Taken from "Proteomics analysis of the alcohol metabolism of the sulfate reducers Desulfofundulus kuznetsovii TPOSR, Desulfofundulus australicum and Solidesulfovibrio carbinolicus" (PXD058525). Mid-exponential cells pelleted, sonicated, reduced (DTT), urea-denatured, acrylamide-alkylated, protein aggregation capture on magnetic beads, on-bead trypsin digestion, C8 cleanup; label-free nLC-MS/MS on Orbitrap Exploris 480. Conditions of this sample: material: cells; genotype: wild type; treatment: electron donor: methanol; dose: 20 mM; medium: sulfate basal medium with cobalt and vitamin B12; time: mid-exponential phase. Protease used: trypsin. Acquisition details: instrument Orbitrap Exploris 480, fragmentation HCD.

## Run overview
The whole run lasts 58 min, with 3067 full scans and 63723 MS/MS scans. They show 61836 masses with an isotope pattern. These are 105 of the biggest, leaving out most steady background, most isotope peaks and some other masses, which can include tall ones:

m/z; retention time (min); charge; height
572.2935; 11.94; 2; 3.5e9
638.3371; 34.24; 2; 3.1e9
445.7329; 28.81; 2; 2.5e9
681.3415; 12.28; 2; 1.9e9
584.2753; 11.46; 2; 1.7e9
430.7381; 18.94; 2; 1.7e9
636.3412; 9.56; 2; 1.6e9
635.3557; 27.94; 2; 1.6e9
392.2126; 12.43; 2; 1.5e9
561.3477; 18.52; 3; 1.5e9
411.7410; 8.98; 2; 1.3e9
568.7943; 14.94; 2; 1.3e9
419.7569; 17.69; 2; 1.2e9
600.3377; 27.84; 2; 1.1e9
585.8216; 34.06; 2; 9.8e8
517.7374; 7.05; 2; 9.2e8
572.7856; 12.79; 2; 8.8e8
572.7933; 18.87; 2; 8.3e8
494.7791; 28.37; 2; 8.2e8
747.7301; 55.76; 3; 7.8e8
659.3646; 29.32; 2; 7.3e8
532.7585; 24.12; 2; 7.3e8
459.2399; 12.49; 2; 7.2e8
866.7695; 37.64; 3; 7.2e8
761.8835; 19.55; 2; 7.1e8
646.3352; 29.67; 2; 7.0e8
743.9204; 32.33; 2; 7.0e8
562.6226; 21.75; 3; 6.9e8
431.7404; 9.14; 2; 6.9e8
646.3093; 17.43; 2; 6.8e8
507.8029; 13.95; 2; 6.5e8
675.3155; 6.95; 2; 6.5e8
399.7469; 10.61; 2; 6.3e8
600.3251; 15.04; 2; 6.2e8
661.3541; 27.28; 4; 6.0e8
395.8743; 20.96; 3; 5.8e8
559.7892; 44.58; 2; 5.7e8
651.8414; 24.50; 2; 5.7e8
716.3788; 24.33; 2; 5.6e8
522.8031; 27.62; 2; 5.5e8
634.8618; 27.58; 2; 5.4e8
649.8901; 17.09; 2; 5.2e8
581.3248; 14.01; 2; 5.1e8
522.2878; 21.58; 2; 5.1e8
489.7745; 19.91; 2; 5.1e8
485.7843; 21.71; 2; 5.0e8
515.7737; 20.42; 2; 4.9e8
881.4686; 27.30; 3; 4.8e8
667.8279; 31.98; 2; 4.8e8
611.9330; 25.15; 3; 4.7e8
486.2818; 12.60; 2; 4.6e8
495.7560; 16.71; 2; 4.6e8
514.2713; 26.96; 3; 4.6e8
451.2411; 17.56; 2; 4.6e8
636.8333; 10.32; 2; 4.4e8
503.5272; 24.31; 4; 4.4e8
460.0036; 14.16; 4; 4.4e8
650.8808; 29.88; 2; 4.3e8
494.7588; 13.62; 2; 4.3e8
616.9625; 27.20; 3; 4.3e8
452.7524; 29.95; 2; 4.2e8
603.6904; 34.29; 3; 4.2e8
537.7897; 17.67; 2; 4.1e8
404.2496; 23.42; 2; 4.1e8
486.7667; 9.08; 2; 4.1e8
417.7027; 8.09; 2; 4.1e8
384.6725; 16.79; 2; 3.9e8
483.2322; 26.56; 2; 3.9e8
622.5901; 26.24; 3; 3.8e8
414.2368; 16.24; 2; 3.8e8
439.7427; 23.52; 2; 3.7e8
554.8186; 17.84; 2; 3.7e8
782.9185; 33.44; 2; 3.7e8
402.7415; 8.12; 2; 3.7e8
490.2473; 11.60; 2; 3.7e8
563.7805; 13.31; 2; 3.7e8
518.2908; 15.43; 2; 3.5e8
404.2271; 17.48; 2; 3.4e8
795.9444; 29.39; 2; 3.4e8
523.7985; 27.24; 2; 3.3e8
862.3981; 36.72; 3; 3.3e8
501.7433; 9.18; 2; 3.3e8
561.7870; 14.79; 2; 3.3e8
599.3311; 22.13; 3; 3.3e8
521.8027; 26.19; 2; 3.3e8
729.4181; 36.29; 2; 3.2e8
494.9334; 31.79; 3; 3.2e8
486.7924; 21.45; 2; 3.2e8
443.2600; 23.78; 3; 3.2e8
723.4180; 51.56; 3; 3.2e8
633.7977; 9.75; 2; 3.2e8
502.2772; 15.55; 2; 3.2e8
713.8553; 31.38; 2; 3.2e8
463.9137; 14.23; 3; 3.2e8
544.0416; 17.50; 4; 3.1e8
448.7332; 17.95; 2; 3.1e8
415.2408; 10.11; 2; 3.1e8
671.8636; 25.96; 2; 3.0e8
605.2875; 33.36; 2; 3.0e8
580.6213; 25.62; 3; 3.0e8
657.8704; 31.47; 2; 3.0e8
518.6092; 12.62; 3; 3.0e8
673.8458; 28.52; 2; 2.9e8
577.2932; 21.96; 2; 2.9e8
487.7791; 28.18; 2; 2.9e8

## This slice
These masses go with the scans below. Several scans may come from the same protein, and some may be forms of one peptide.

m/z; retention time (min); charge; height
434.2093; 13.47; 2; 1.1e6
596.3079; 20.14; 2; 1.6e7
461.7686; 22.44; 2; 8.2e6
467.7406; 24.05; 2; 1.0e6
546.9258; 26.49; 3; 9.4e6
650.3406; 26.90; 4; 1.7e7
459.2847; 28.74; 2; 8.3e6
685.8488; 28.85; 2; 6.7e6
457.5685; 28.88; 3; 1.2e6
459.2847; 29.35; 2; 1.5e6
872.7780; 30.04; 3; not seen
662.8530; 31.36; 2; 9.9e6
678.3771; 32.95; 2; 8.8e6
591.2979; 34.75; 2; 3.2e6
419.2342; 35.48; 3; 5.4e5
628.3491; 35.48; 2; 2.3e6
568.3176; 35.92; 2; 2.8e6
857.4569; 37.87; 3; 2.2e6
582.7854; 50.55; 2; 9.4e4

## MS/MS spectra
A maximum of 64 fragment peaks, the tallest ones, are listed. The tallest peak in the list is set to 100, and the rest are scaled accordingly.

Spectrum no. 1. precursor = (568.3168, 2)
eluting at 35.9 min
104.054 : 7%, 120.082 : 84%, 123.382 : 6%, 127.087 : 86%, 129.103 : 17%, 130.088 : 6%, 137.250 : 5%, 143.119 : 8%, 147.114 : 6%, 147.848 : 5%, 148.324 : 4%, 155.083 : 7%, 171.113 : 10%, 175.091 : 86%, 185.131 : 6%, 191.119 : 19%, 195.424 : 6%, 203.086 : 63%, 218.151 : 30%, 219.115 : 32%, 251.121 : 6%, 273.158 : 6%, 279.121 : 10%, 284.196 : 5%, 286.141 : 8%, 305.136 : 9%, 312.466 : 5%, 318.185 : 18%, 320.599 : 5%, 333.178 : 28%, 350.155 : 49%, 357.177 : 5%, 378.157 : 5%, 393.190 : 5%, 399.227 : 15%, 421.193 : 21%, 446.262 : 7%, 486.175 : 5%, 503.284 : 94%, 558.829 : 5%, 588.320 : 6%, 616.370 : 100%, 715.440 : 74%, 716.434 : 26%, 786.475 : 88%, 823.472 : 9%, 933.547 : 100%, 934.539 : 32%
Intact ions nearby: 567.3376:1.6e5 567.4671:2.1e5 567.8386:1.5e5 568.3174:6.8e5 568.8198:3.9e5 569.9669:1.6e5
Fragment matches:
y1 +K 147.114
y2 +A 218.151
y3 +D 333.178
y4 +I 446.262
y5 +G 503.284
y6 +L 616.370
y7 +V 715.440
y8 +A 786.475
y9 +F 933.547
b2 +AM 203.086
b3 +F 350.155
b4 +A 421.193
y1-H2O 129.103
y1-NH3 130.088
a2 175.091
int AV-CO 143.119
int AV 171.113
int FA-CO 191.119
int FA 219.115
int AVL 284.196
int GID 286.141
int FAV 318.185
int GIDA 357.177
int LGID 399.227
immonium M 104.054
immonium F 120.082
Interpretation: AMFAVLGIDAK
Est. probability: 99%

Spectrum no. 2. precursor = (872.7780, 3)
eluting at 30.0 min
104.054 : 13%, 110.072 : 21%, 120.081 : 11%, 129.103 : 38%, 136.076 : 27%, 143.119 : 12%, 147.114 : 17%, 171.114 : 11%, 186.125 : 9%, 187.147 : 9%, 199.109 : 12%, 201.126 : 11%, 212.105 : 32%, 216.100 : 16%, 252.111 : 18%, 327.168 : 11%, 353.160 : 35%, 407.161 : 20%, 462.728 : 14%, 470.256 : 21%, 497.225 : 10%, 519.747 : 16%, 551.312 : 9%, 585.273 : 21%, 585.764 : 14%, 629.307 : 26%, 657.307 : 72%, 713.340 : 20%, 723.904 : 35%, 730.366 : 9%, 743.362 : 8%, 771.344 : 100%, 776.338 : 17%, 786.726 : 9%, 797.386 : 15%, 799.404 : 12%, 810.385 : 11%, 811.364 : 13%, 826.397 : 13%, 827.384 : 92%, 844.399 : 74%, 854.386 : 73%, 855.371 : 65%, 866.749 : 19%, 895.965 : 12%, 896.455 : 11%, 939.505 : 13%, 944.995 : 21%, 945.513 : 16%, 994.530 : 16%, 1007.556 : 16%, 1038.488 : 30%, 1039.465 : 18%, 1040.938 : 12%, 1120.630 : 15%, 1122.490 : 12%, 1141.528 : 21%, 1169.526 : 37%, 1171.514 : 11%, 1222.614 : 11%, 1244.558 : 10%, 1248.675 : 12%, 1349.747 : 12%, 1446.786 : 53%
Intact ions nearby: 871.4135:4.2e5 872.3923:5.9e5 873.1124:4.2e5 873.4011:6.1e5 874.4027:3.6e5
Fragment matches:
y1 +K 147.114
y4 +KEF 551.312
y8 1007.556
y9 +I 1120.630
y11 +GA 1248.675
y12 +T 1349.747
y13 +P 1446.786
y13++ 723.904
b7 713.340
b8 +N 827.384
b9++ +P 462.728
b10 +N 1038.488
b10++ 519.747
b11 +M 1169.526
b11++ 585.273
y1-H2O 129.103
a11 1141.528
prec-NH3+++ 866.749
int PTGA 327.168
immonium M 104.054
immonium F 120.081
Interpretation: ARPEGMANPNMPTGAIEVEVKEFK selected as M+1
Est. probability: 90%

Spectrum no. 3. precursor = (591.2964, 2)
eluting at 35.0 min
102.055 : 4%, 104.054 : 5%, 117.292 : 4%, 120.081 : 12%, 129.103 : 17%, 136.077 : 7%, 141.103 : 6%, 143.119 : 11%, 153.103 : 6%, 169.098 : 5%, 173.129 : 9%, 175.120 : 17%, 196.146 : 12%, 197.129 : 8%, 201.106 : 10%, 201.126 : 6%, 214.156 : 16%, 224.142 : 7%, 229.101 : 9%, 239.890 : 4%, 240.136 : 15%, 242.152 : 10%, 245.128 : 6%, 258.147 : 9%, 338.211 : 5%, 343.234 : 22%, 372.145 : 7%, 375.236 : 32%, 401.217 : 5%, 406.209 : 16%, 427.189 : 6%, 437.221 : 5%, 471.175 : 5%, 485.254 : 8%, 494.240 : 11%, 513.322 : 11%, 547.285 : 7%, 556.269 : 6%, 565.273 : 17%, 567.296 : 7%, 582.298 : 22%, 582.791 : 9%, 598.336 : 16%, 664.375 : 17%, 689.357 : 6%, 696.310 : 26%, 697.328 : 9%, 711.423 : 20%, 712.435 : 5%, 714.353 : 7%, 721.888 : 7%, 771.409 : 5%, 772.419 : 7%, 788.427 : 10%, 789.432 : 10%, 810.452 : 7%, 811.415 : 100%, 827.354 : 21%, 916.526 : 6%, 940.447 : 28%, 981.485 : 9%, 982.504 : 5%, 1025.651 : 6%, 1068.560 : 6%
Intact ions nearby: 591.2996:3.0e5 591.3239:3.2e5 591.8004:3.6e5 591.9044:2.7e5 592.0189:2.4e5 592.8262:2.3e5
Fragment matches:
y1 +R 175.120
y3 +FD 437.221
y4 +G 494.240
y5 +A 565.273
y6 +M 696.310
y7 +M 827.354
y8 +L 940.447
b2 +QL 242.152
b2-H2O 224.142
b3-NH3 338.211
a2 214.156
prec-H2O++ 582.298
prec-NH3++ 582.791
immonium M 104.054
immonium F 120.081
Interpretation: QLLMMAGFDR
Est. probability: 99%
Probably co-isolated: LSGIPFSFSAR (2+, m/z 591.33): b2 201.126, b3 258.147, y5 567.296, y7 811.415, y10 1068.560

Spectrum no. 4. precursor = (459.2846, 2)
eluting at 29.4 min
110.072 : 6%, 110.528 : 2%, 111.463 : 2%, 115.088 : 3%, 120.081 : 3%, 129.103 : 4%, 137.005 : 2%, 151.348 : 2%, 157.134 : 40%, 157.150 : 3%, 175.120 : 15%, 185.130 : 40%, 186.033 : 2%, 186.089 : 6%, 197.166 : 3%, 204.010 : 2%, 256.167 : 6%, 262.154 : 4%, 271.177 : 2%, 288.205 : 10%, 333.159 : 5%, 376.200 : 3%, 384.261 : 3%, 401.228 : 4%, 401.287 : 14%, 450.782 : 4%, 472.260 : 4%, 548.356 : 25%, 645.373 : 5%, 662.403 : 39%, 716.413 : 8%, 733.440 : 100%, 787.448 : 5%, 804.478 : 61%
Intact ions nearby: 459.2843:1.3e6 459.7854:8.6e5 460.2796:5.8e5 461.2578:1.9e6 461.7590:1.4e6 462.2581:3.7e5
Fragment matches:
y1 +R 175.120
y2 +L 288.205
y3 +I 401.287
y4 +F 548.356
y5 +N 662.403
y6 +A 733.440
y7 +A 804.478
b2 +LA 185.130
b3 +A 256.167
y2-NH3 271.177
y3-NH3 384.261
y5-NH3 645.373
y6-NH3 716.413
y7-NH3 787.448
a2 157.134
int AN 186.089
int ANF 333.159
immonium F 120.081
Interpretation: LAANFILR
Est. probability: 99%

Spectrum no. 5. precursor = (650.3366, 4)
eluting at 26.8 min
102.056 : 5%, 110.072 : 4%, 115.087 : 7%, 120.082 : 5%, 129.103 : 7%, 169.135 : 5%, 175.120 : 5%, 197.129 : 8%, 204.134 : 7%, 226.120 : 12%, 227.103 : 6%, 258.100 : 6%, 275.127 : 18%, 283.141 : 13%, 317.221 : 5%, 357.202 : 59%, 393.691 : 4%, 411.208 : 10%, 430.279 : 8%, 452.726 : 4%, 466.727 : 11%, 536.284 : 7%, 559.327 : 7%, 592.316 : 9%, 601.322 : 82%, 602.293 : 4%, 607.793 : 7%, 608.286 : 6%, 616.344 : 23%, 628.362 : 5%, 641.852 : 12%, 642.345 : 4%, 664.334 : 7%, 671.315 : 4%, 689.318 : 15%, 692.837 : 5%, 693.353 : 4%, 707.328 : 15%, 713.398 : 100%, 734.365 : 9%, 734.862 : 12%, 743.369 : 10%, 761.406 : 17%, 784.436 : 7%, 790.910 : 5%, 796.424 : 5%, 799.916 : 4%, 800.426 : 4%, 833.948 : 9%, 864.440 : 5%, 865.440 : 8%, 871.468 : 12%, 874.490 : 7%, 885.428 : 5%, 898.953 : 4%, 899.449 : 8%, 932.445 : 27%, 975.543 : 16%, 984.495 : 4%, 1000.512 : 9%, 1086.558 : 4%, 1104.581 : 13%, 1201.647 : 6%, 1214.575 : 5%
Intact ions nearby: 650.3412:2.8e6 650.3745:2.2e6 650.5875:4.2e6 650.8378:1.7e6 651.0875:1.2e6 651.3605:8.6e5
Fragment matches:
y1 +R 175.120
y4 +ALA 430.279
y5 +E 559.327
y6 +G 616.344
y7 +P 713.398
y7++ 357.202
y8 +A 784.436
y9 +S 871.468
y10 +E 1000.512
y17++ 833.948
b2 +HH 275.127
b6 707.328
b8 +PQ 932.445
b8++ 466.727
b11 +PGQ 1214.575
b11++ 607.793
b12++ +L 664.334
b14++ +GT 743.369
b15++ +L 799.916
b16++ +E 864.440
b5-H2O 602.293
b6-H2O 689.318
b7-H2O++ 393.691
b14-H2O++ 734.365
b14-NH3++ 734.862
b15-H2O++ 790.910
b17-H2O++ 898.953
int PQ 226.120
int QPG 283.141
immonium E 102.056
immonium H 110.072
immonium F 120.082
b17-H2O++ iso1 899.449
Interpretation: HHPFTSPQPGQLGTLESAPGEALAR
Est. probability: 99%
Probably co-isolated: VPETLSEEVIGK (2+, m/z 650.86): b2 197.129, y2 204.134, y3 317.221, y7 761.406, y8 874.490, b8 885.428, y9 975.543, b9 984.495, y10 1104.581

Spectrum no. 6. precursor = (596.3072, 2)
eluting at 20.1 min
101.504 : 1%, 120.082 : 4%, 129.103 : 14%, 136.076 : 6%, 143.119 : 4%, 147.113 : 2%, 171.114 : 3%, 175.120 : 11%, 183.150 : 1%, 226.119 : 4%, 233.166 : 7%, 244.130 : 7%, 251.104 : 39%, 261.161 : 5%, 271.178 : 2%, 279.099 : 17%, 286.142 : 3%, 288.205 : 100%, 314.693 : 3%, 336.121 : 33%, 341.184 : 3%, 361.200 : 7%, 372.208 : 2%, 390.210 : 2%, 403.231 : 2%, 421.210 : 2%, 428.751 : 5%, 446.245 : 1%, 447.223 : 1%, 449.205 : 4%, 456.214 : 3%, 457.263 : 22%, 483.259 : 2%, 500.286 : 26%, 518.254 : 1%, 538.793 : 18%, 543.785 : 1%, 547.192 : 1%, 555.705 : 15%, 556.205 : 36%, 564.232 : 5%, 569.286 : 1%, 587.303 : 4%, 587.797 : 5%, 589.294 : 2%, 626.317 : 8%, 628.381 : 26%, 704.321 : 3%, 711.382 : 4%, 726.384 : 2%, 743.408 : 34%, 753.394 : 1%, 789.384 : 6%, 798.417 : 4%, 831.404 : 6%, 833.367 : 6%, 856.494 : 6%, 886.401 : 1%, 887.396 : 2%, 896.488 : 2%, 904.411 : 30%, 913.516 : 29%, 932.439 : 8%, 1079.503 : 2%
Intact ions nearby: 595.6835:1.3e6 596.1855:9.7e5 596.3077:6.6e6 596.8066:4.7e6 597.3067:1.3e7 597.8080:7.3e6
Fragment matches:
y1 +R 175.120
y2 +I 288.205
y3 +D 403.231
y4 +P 500.286
y5 +K 628.381
y5++ 314.693
y6 +D 743.408
y6++ 372.208
y7 +L 856.494
y7++ 428.751
y8 +G 913.516
y8++ 457.263
y9++ +Y 538.793
b2 +DY 279.099
b3 +G 336.121
b4 +L 449.205
b5 +D 564.232
b7 +KP 789.384
b8 +D 904.411
y2-NH3 271.178
y4-NH3 483.259
y6-NH3 726.384
y8-NH3 896.488
b8-H2O 886.401
a2 251.104
a4 421.210
prec-H2O++ 587.303
prec-NH3++ 587.797
int GL-CO 143.119
int GL 171.114
int DK 244.130
int GLD 286.142
int DKP 341.184
int DKPD 456.214
immonium Y 136.076
Interpretation: DYGLDKPDIR
Est. probability: 99%

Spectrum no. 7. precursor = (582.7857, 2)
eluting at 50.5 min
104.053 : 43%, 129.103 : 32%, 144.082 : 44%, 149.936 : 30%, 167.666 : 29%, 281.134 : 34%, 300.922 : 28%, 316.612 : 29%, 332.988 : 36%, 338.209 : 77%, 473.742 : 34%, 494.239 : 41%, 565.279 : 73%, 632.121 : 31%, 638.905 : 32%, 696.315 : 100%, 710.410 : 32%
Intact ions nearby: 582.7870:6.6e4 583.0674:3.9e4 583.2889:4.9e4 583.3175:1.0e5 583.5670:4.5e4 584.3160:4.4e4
Against scan 3, this peptide measures about 17.02 Da lighter. The peaks in common include that scan's y4, y5 and y6.
Fragment matches:
y4 494.239
y5 +A 565.279
y6 +M 696.315
b3 +[Gln->pyro-Glu]-QLL 338.209
immonium M 104.053
Interpretation: [Gln->pyro-Glu]-QLLMMAGFDR
Est. probability: 90%

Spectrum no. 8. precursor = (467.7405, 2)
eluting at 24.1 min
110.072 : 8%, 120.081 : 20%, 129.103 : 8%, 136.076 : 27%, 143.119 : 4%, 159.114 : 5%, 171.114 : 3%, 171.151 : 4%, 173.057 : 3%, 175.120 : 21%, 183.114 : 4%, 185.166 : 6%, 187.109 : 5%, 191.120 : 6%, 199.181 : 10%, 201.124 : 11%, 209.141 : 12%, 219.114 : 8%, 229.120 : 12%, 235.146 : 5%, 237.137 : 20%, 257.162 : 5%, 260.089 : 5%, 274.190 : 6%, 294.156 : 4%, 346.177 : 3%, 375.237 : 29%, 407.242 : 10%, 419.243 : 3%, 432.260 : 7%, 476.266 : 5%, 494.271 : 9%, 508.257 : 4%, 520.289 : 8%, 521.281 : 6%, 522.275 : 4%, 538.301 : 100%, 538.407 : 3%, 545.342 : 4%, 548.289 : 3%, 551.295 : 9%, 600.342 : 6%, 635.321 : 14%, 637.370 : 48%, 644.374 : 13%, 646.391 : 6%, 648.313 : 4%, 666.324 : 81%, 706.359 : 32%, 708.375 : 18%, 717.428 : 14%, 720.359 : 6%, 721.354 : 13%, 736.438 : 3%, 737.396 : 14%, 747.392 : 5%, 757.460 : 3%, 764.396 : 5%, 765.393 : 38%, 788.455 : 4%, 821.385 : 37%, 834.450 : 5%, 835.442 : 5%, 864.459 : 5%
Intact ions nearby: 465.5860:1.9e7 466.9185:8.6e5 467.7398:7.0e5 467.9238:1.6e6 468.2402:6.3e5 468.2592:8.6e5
Fragment matches:
y1 +R 175.120
y3 +ML 419.243
y4 +E 548.289
y5 +S 635.321
y6 +A 706.359
y7 +D 821.385
b2 +ID 229.120
a2 201.124
Interpretation: IDASEMLR
Est. probability: 99%
Probably co-isolated: HVGLSGDVVYTVR (3+, m/z 467.92): b2 237.137, y2 274.190, b3 294.156, y3 375.237, b4 407.242, b5 494.271, y4 538.301, b6 551.295, y5 637.370, b7 666.324, y6 736.438, b8 765.393, b9 864.459

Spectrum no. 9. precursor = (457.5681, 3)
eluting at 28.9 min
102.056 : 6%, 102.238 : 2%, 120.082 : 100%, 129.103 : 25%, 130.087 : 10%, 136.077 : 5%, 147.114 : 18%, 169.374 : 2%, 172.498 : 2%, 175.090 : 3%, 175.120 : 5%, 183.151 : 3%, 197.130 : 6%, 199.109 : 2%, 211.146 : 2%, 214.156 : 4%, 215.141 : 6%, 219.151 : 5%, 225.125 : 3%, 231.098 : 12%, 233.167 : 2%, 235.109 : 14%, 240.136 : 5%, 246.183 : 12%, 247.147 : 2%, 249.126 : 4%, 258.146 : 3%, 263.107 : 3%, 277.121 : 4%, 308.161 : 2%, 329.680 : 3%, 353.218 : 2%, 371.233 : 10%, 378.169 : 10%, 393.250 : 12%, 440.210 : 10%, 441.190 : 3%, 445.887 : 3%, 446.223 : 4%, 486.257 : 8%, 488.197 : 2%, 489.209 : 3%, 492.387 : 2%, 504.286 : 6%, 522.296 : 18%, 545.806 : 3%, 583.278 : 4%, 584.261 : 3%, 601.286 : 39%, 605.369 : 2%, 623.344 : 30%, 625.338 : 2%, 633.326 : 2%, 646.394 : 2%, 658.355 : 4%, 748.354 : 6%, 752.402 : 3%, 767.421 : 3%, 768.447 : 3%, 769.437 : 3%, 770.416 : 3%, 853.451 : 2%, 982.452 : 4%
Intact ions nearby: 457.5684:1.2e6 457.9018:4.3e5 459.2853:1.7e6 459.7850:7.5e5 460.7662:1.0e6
Fragment matches:
y1 +K 147.114
y2 +V 246.183
y3 +F 393.250
y3++ 197.130
y4 +E 522.296
y5 +T 623.344
y6 +F 770.416
b2 +KE 258.146
b3 +I 371.233
b4 +D 486.257
b5 +D 601.286
b6 +F 748.354
y1-H2O 129.103
y1-NH3 130.087
y4-H2O 504.286
y6-H2O 752.402
y8-H2O 982.452
b2-H2O 240.136
b3-H2O 353.218
b5-H2O 583.278
b5-NH3 584.261
int FV-CO 219.151
int TE 231.098
int DF-CO 235.109
int FV 247.147
int FT 249.126
int DF 263.107
int EF 277.121
int FTE 378.169
immonium E 102.056
immonium F 120.082
Interpretation: KEIDDFTEFVK
Est. probability: 99%

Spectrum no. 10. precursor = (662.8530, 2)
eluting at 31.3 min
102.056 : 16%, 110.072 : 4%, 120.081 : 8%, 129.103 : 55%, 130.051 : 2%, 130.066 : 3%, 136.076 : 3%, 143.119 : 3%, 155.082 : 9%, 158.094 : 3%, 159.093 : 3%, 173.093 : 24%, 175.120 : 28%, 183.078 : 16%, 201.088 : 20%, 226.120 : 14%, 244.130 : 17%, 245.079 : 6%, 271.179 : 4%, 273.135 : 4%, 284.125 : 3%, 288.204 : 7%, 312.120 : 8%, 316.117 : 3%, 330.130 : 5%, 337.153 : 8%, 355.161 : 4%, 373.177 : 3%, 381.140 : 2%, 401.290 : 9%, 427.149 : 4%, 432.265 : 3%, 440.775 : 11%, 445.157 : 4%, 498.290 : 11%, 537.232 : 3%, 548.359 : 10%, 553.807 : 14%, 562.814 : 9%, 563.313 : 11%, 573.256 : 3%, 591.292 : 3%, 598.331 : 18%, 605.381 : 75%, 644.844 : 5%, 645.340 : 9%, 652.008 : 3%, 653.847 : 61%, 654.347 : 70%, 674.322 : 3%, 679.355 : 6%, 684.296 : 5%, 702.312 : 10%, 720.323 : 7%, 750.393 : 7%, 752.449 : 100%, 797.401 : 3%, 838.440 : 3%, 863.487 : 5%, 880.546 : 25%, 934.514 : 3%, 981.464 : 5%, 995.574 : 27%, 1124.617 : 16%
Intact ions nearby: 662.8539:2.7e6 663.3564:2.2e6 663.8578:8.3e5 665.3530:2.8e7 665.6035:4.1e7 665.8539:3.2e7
Fragment matches:
y1 +R 175.120
y2 +L 288.204
y3 +L 401.290
y4 +F 548.359
y5 +G 605.381
y6 +F 752.449
y7 +K 880.546
y7++ 440.775
y8 +D 995.574
y8++ 498.290
y9 +E 1124.617
y9++ 562.814
y10++ +A 598.331
b2 +EA 201.088
b3 +E 330.130
b4 +D 445.157
b5 +K 573.256
b6 +F 720.323
y1-NH3 158.094
y2-NH3 271.179
y7-NH3++ 432.265
y9-H2O++ 553.807
b2-H2O 183.078
b3-H2O 312.120
b4-H2O 427.149
b6-H2O 702.312
a1 102.056
a2 173.093
prec-H2O++ 653.847
int DK 244.130
int ED 245.079
int AED 316.117
immonium F 120.081
y9++ iso1 563.313
prec-H2O++ iso1 654.347
Interpretation: EAEDKFGFLLR
Est. probability: 99%

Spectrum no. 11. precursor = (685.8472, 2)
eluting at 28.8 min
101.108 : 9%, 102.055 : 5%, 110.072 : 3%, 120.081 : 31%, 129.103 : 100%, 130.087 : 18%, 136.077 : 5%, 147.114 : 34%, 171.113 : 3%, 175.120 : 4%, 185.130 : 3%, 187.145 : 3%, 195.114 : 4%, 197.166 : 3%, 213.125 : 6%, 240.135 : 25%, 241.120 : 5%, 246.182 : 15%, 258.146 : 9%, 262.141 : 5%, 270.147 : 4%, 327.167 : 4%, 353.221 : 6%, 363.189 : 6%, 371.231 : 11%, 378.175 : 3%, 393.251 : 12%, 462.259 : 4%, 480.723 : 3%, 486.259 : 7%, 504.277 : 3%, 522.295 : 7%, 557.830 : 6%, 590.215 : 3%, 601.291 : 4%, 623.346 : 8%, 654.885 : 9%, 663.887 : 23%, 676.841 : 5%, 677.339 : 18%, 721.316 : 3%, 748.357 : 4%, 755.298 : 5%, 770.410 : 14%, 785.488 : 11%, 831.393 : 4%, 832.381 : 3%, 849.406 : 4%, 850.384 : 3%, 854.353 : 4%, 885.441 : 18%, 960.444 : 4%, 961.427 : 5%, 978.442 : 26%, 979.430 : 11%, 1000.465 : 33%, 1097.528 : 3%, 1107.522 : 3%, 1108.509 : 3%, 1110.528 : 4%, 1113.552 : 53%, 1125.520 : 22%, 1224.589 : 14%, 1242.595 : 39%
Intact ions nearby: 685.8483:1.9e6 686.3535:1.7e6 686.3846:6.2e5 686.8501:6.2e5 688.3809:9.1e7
The same neutral mass as scan 9, at another charge and at about the same time. The peaks in common include scan 9's b5, b6, y1, y2, y3, y4, y5 and y6.
Fragment matches:
y1 +K 147.114
y2 +V 246.182
y3 +F 393.251
y4 +E 522.295
y5 +T 623.346
y6 +F 770.410
y7 +D 885.441
y8 +D 1000.465
y9 +I 1113.552
y10 +E 1242.595
b2 +KE 258.146
b3 +I 371.231
b4 +D 486.259
b5 +D 601.291
b6 +F 748.357
b7 +T 849.406
b8 +E 978.442
b9 +F 1125.520
b10 +V 1224.589
y1-H2O 129.103
y1-NH3 130.087
b2-H2O 240.135
b2-NH3 241.120
b3-H2O 353.221
b7-H2O 831.393
b7-NH3 832.381
b8-H2O 960.444
b8-NH3 961.427
b8-H2O++ 480.723
a1 101.108
a9 1097.528
prec-H2O++ 676.841
prec-NH3++ 677.339
immonium E 102.055
immonium F 120.081
Interpretation: KEIDDFTEFVK
Est. probability: 99%

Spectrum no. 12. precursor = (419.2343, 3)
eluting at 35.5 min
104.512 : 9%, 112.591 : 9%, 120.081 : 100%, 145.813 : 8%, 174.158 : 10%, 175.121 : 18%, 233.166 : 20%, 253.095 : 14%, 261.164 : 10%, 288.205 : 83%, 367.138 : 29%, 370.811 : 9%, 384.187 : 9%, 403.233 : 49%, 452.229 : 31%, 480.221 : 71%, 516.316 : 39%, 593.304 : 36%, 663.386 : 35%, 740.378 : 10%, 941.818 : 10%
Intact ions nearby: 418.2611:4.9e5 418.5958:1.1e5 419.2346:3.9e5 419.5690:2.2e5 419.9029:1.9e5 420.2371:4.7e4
Fragment matches:
y1 +R 175.121
y2 +L 288.205
y3 +D 403.233
y4 +I 516.316
y5 +F 663.386
b2 +DH 253.095
b4 +GG 367.138
b5 +L 480.221
b6 +I 593.304
b7 +F 740.378
a5 452.229
int IF-CO 233.166
int IF 261.164
immonium F 120.081
Interpretation: DHGGLIFIDLR
Est. probability: 99%

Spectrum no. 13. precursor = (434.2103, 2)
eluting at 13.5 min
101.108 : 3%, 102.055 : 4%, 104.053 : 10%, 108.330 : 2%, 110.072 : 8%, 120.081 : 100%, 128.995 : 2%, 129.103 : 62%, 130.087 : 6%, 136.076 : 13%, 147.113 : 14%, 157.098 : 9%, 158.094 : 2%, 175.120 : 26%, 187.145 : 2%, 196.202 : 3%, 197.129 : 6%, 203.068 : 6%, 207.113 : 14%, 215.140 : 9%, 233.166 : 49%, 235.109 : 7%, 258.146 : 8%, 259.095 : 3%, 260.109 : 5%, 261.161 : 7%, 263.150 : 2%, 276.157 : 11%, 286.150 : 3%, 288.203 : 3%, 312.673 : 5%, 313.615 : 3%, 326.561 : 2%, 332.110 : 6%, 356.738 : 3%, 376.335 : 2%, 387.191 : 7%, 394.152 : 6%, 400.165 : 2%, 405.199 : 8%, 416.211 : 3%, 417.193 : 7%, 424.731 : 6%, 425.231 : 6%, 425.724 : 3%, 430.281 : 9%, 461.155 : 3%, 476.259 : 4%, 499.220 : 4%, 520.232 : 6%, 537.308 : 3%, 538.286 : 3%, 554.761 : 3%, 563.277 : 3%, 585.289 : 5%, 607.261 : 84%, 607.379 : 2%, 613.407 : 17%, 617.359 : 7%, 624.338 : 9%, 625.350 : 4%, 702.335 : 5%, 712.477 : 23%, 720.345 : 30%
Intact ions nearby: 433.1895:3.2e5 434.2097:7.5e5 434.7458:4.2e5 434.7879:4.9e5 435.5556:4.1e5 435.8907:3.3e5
Fragment matches:
y1 +K 147.113
y2 +E 276.157
y3 +E 405.199
y4 +D 520.232
y5 +S 607.261
y6 +L 720.345
b2 +FL 261.161
y1-H2O 129.103
y1-NH3 130.087
y2-H2O 258.146
y3-H2O 387.191
y6-H2O 702.335
a2 233.166
int SD 203.068
int EE 259.095
int SDE 332.110
int SDEE 461.155
immonium K 101.108
immonium E 102.055
immonium F 120.081
Interpretation: FLSDEEK
Est. probability: 98%

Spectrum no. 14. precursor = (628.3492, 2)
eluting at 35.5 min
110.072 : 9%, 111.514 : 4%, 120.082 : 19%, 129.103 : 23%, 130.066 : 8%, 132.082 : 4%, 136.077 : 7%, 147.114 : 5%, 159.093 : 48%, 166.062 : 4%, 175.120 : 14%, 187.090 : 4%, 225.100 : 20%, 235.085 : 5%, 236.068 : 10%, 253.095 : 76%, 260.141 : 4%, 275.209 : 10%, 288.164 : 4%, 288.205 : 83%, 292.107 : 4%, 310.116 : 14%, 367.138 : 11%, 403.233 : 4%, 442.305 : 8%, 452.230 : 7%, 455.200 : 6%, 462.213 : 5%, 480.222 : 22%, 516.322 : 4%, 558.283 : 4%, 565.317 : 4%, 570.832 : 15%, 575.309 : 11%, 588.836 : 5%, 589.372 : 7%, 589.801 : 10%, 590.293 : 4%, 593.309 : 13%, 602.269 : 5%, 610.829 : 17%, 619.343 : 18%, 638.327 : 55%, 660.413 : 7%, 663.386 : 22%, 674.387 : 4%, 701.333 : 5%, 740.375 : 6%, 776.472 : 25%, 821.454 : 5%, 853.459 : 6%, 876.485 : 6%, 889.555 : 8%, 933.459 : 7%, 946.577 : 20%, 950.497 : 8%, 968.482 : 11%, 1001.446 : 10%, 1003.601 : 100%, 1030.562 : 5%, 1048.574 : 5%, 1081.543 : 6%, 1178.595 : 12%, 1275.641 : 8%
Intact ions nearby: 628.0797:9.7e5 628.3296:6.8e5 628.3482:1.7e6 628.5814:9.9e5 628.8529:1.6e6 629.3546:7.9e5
Same neutral mass as scan 12, at another charge and at about the same time. Recurring here: that scan's b5, b6, b7, y1, y2, y3, y4 and y5.
Fragment matches:
y1 +R 175.120
y2 +L 288.205
y3 +D 403.233
y4 +I 516.322
y5 +F 663.386
y6 +I 776.472
y7 +L 889.555
y8 +G 946.577
y9 +G 1003.601
y10++ +H 570.832
b2 +DH 253.095
b3 +G 310.116
b4 +G 367.138
b5 +L 480.222
b6 +I 593.309
b7 +F 740.375
b8 +I 853.459
b9 +D 968.482
b2-H2O 235.085
b3-H2O 292.107
b5-H2O 462.213
a2 225.100
a5 452.230
a6 565.317
prec-H2O++ 619.343
immonium H 110.072
immonium F 120.082
Interpretation: DHGGLIFIDLR
Est. probability: 99%

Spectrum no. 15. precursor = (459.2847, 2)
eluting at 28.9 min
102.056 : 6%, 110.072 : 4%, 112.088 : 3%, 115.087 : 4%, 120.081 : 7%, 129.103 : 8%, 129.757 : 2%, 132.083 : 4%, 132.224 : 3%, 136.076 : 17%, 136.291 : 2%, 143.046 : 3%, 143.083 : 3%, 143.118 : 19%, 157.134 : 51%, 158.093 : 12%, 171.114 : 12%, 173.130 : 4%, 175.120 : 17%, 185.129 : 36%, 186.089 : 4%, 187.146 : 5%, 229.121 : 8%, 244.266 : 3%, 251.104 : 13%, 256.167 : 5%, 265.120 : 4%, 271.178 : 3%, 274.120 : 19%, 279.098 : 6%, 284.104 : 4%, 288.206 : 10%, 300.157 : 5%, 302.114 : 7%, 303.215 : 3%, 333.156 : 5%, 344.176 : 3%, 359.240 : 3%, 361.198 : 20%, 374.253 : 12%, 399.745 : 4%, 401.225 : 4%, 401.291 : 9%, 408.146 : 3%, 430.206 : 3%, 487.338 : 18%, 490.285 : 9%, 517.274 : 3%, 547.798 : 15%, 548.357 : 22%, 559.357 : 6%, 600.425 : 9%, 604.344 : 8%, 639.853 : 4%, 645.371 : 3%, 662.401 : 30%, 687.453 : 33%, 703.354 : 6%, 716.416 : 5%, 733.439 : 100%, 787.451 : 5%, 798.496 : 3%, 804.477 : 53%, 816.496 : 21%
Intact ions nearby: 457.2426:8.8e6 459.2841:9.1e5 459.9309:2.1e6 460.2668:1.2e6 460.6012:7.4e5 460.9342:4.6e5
Same precursor as scan 4 and at about the same time. Recurring here: scan 4's b3, y1, y2, y3, y4, y5, y6 and y7.
Fragment matches:
y1 +R 175.120
y2 +L 288.206
y3 +I 401.291
y4 +F 548.357
y5 +N 662.401
y6 +A 733.439
y7 +A 804.477
b2 +LA 185.129
b3 +A 256.167
y1-NH3 158.093
y2-NH3 271.178
y5-NH3 645.371
y6-NH3 716.416
y7-NH3 787.451
a2 157.134
int AA-CO 115.087
int AA 143.083
int AN 186.089
int ANF 333.156
immonium R-NH3 112.088
immonium F 120.081
Interpretation: LAANFILR
Est. probability: 99%

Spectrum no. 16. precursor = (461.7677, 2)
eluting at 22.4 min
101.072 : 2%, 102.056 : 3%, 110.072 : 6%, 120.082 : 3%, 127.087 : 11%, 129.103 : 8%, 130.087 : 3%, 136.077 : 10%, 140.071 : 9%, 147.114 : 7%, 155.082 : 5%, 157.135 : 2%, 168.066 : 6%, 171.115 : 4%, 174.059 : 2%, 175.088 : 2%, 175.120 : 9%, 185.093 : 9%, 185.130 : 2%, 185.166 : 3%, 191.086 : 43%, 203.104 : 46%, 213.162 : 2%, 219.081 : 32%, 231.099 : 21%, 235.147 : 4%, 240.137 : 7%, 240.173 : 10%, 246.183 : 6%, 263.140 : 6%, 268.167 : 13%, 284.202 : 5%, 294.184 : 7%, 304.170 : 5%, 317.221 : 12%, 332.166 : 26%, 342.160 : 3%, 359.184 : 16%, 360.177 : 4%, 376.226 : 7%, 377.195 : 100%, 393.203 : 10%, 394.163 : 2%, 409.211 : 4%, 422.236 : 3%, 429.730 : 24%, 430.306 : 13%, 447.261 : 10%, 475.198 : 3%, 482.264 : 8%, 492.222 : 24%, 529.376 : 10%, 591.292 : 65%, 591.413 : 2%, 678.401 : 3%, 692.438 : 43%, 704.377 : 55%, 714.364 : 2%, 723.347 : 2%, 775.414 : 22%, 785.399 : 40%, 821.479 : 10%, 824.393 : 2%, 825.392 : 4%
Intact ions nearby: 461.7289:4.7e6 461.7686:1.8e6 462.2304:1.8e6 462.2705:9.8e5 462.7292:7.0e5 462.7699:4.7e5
Fragment matches:
y1 +K 147.114
y2 +V 246.183
y3 +A 317.221
y4 +L 430.306
y5 +V 529.376
y6 +Y 692.438
y7 +E 821.479
b2 +TE 231.099
b3 +Y 394.163
y1-H2O 129.103
y1-NH3 130.087
a2 203.104
int YVL 376.226
int YVLA 447.261
immonium E 102.056
immonium Y 136.077
Interpretation: TEYVLAVK
Est. probability: 99%

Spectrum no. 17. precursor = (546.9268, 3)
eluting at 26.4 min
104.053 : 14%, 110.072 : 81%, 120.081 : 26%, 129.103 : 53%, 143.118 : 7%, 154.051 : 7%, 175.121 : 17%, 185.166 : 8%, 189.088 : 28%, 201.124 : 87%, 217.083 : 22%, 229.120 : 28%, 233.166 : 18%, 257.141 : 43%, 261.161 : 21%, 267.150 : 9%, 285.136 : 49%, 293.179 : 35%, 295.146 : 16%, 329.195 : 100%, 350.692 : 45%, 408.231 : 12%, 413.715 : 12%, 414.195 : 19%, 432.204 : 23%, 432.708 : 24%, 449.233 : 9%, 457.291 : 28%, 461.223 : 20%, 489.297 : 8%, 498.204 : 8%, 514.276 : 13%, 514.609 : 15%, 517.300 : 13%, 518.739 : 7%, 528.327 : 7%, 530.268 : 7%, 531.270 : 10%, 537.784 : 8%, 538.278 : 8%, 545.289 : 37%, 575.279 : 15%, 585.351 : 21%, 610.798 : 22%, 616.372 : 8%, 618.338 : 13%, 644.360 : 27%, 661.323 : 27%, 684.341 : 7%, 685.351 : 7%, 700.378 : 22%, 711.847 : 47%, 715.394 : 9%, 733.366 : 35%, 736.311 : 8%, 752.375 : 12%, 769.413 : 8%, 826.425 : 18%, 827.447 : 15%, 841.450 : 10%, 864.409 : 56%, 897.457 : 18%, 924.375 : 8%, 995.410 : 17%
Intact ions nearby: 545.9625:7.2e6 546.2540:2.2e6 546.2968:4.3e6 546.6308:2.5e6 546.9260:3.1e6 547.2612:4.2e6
Fragment matches:
y1 +R 175.121
y3 +WR 517.300
y7++ 461.223
y8++ +D 518.739
y9++ +L 575.279
y10++ +A 610.798
y11++ +T 661.323
y12++ +T 711.847
b2 +SE 217.083
a2 189.088
immonium M 104.053
Interpretation: SETTALDTMGDWRR
Est. probability: 99%

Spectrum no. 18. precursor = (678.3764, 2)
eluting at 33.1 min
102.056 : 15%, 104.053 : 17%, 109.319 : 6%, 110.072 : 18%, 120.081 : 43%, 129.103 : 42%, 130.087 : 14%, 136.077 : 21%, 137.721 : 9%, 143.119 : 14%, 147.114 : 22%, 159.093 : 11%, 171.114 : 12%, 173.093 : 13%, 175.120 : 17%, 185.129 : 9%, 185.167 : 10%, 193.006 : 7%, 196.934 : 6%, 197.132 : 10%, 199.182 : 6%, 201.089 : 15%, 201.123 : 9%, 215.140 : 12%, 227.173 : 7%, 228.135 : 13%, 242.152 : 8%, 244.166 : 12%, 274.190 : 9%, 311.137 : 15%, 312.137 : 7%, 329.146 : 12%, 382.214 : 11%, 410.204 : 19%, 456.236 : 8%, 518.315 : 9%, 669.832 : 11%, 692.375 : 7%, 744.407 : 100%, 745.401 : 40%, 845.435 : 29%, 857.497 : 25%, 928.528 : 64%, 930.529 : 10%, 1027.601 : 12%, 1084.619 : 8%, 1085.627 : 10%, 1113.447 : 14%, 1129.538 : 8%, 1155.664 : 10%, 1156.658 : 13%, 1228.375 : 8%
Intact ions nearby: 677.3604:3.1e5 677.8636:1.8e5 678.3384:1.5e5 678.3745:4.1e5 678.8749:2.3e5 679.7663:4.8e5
Fragment matches:
y1 +R 175.120
y4 +VFP 518.315
y6 +PE 744.407
y7 +L 857.497
y8 +A 928.528
y9 +V 1027.601
y10 +G 1084.619
y11 +A 1155.664
b2 +EA 201.089
b4 +AG 329.146
b4-H2O 311.137
b5-H2O 410.204
a1 102.056
a2 173.093
int VA-CO 143.119
int VA 171.114
int AL 185.129
int AGV 228.135
immonium F 120.081
y10 iso1 1085.627
y11 iso1 1156.658
Interpretation: EAAGVALPEVFPR
Est. probability: 99%

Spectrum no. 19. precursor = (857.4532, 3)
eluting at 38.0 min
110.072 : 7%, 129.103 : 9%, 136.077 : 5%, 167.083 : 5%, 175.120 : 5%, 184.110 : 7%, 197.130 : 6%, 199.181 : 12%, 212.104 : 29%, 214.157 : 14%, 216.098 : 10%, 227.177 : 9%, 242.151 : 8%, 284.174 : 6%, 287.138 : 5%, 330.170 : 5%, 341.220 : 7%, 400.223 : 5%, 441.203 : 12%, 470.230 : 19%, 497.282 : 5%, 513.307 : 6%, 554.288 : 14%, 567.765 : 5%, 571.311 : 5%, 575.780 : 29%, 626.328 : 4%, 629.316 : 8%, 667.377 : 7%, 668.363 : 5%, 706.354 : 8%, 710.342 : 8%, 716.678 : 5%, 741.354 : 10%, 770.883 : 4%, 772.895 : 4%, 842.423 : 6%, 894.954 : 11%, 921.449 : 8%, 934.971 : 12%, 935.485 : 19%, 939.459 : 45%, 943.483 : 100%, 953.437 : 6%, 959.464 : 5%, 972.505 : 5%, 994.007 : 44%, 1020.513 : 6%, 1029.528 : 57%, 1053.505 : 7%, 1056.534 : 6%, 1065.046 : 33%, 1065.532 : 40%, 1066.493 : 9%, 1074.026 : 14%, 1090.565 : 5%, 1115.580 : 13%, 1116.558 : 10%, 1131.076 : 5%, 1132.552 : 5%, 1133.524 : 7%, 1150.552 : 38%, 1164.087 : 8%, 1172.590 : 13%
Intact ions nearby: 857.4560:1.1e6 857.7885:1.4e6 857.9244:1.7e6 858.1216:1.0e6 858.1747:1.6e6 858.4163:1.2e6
Fragment matches:
y1 +R 175.120
y6 706.354
y9 +RID 1090.565
y13++ 772.895
y15++ +PF 894.954
y16++ +P 943.483
y17++ +T 994.007
y18++ +A 1029.528
y19++ +A 1065.046
y21++ +NT 1172.590
b2 +LL 227.177
b3 +N 341.220
b5 +TA 513.307
y16-NH3++ 934.971
y18-H2O++ 1020.513
y19-NH3++ 1056.534
y21-NH3++ 1164.087
b7-H2O 667.377
b7-NH3 668.363
a2 199.181
int NT 216.098
int NTA 287.138
int LNTA 400.223
Interpretation: LLNTAATPPFPIEDRIDASEMLR
Est. probability: 99%
Probably co-isolated: QITDLLDAAGMKYHVYDETIPNPTDENVHK (4+, m/z 857.67): b2 242.151, y2 284.174, b5 571.311, y5 626.328, y6 741.354, y8 939.459, y9 1053.505, y10 1150.552

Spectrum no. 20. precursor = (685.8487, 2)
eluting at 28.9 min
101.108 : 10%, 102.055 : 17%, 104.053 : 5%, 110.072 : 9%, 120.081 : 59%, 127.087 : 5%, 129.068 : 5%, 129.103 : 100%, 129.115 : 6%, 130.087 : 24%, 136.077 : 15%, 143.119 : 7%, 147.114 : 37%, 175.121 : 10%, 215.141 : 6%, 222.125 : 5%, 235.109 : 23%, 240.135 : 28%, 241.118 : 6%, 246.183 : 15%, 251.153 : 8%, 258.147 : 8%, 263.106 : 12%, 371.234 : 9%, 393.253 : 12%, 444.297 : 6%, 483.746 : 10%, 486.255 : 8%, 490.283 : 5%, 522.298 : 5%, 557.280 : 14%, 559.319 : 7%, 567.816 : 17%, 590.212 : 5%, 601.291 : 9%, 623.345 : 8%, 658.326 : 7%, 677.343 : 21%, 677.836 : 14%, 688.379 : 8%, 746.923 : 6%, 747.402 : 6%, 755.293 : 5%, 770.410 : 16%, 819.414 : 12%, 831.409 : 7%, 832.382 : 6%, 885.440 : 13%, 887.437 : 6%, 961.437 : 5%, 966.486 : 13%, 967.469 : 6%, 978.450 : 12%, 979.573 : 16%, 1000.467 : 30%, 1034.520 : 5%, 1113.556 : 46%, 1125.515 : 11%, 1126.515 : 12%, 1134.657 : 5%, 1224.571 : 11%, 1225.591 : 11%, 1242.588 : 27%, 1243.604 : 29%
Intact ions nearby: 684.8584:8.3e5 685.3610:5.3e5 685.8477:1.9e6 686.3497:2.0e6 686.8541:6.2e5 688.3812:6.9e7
Same neutral mass as scan 9, at another charge and at about the same time. Recurring here: that scan's b4, b5, y1, y2, y3, y4, y5 and y6.
Fragment matches:
y1 +K 147.114
y2 +V 246.183
y3 +F 393.253
y4 +E 522.298
y5 +T 623.345
y6 +F 770.410
y7 +D 885.440
y8 +D 1000.467
y9 +I 1113.556
y9++ 557.280
y10 +E 1242.588
b2 +KE 258.147
b3 +I 371.234
b4 +D 486.255
b5 +D 601.291
b8 +FTE 978.450
b9 +F 1125.515
b10 +V 1224.571
y1-H2O 129.103
y1-NH3 130.087
b2-H2O 240.135
b2-NH3 241.118
b7-NH3 832.382
a1 101.108
prec-NH3++ 677.343
int DF-CO 235.109
int DF 263.106
immonium E 102.055
immonium F 120.081
b9 iso1 1126.515
Interpretation: KEIDDFTEFVK
Est. probability: 99%

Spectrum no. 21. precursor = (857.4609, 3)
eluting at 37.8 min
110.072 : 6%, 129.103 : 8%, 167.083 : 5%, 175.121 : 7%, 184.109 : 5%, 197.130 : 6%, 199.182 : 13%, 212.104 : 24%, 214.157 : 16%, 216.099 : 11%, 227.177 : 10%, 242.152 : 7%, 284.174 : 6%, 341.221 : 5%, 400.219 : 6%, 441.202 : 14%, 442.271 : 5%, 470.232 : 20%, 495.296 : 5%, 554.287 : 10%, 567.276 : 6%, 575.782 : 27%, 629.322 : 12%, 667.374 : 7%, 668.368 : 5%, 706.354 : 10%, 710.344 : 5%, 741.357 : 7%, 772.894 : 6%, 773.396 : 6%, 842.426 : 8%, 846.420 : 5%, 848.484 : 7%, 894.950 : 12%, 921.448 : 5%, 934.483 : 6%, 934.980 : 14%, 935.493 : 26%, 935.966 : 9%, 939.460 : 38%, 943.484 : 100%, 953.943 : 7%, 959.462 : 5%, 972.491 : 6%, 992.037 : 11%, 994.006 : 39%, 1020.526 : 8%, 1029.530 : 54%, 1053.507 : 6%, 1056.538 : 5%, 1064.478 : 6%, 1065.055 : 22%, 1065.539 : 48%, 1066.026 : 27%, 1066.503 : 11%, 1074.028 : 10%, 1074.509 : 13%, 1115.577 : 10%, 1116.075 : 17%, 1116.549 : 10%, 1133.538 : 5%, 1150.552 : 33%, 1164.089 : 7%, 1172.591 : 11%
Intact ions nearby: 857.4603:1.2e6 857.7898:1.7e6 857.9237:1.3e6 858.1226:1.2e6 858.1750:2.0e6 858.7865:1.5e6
Same precursor as scan 19 and at about the same time. Shared peaks include scan 19's y6, y13++, y15++, y16++, y17++, y18++, y19++ and y21++.
Fragment matches:
y1 +R 175.121
y6 706.354
y8 +ID 934.483
y13++ 772.894
y14++ +F 846.420
y15++ +P 894.950
y16++ +P 943.484
y17++ +T 994.006
y18++ +A 1029.530
y19++ +A 1065.055
y20++ +T 1115.577
y21++ +N 1172.591
b2 +LL 227.177
b3 +N 341.221
b4 +T 442.271
y16-NH3++ 934.980
y18-H2O++ 1020.526
y19-NH3++ 1056.538
y21-NH3++ 1164.089
b5-H2O 495.296
b7-H2O 667.374
b7-NH3 668.368
a2 199.182
int NT 216.099
int LNTA 400.219
y13++ iso1 773.396
y20++ iso1 1116.075
Interpretation: LLNTAATPPFPIEDRIDASEMLR
Est. probability: 90%
Probably co-isolated: QITDLLDAAGMKYHVYDETIPNPTDENVHK (4+, m/z 857.67): b2 242.152, y2 284.174, y6 741.357, y8 939.460, y9 1053.507, y10 1150.552

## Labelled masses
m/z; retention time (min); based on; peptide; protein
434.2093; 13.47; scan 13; FLSDEEK; aspS
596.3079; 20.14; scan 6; DYGLDKPDIR; aspS
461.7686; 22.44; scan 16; TEYVLAVK; aspS
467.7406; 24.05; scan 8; IDASEMLR; aspS
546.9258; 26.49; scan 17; SETTALDTMGDWRR; aspS
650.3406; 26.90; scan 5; HHPFTSPQPGQLGTLESAPGEALAR; aspS
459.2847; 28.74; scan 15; LAANFILR; aspS
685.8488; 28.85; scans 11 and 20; KEIDDFTEFVK; aspS
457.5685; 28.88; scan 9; KEIDDFTEFVK; aspS
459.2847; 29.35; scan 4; LAANFILR; aspS
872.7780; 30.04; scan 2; ARPEGMANPNMPTGAIEVEVKEFK selected as M+1; aspS
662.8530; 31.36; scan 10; EAEDKFGFLLR; aspS
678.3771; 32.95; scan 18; EAAGVALPEVFPR; aspS
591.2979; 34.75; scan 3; QLLMMAGFDR; aspS
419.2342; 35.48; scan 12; DHGGLIFIDLR; aspS
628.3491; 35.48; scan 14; DHGGLIFIDLR; aspS
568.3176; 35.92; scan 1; AMFAVLGIDAK; aspS
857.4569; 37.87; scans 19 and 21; LLNTAATPPFPIEDRIDASEMLR; aspS
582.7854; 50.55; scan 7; [Gln->pyro-Glu]-QLLMMAGFDR; aspS

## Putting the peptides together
- Scans 1, 2, 3, 4, 5, 6, 7, 8, 9, 10, 11, 12, 13, 14, 15, 16, 17, 18, 19, 20 and 21: 15 peptides of Aspartate--tRNA(Asp/Asn) ligase (aspS, A0A4P6HGZ5, Solidesulfovibrio carbinolicus). These scans cover residues 2-15, 42-52, 79-86, 91-137, 150-157, 215-224, 274-286, 295-304, 344-354, 378-384, 456-480 and 506-527 of its 601 residues.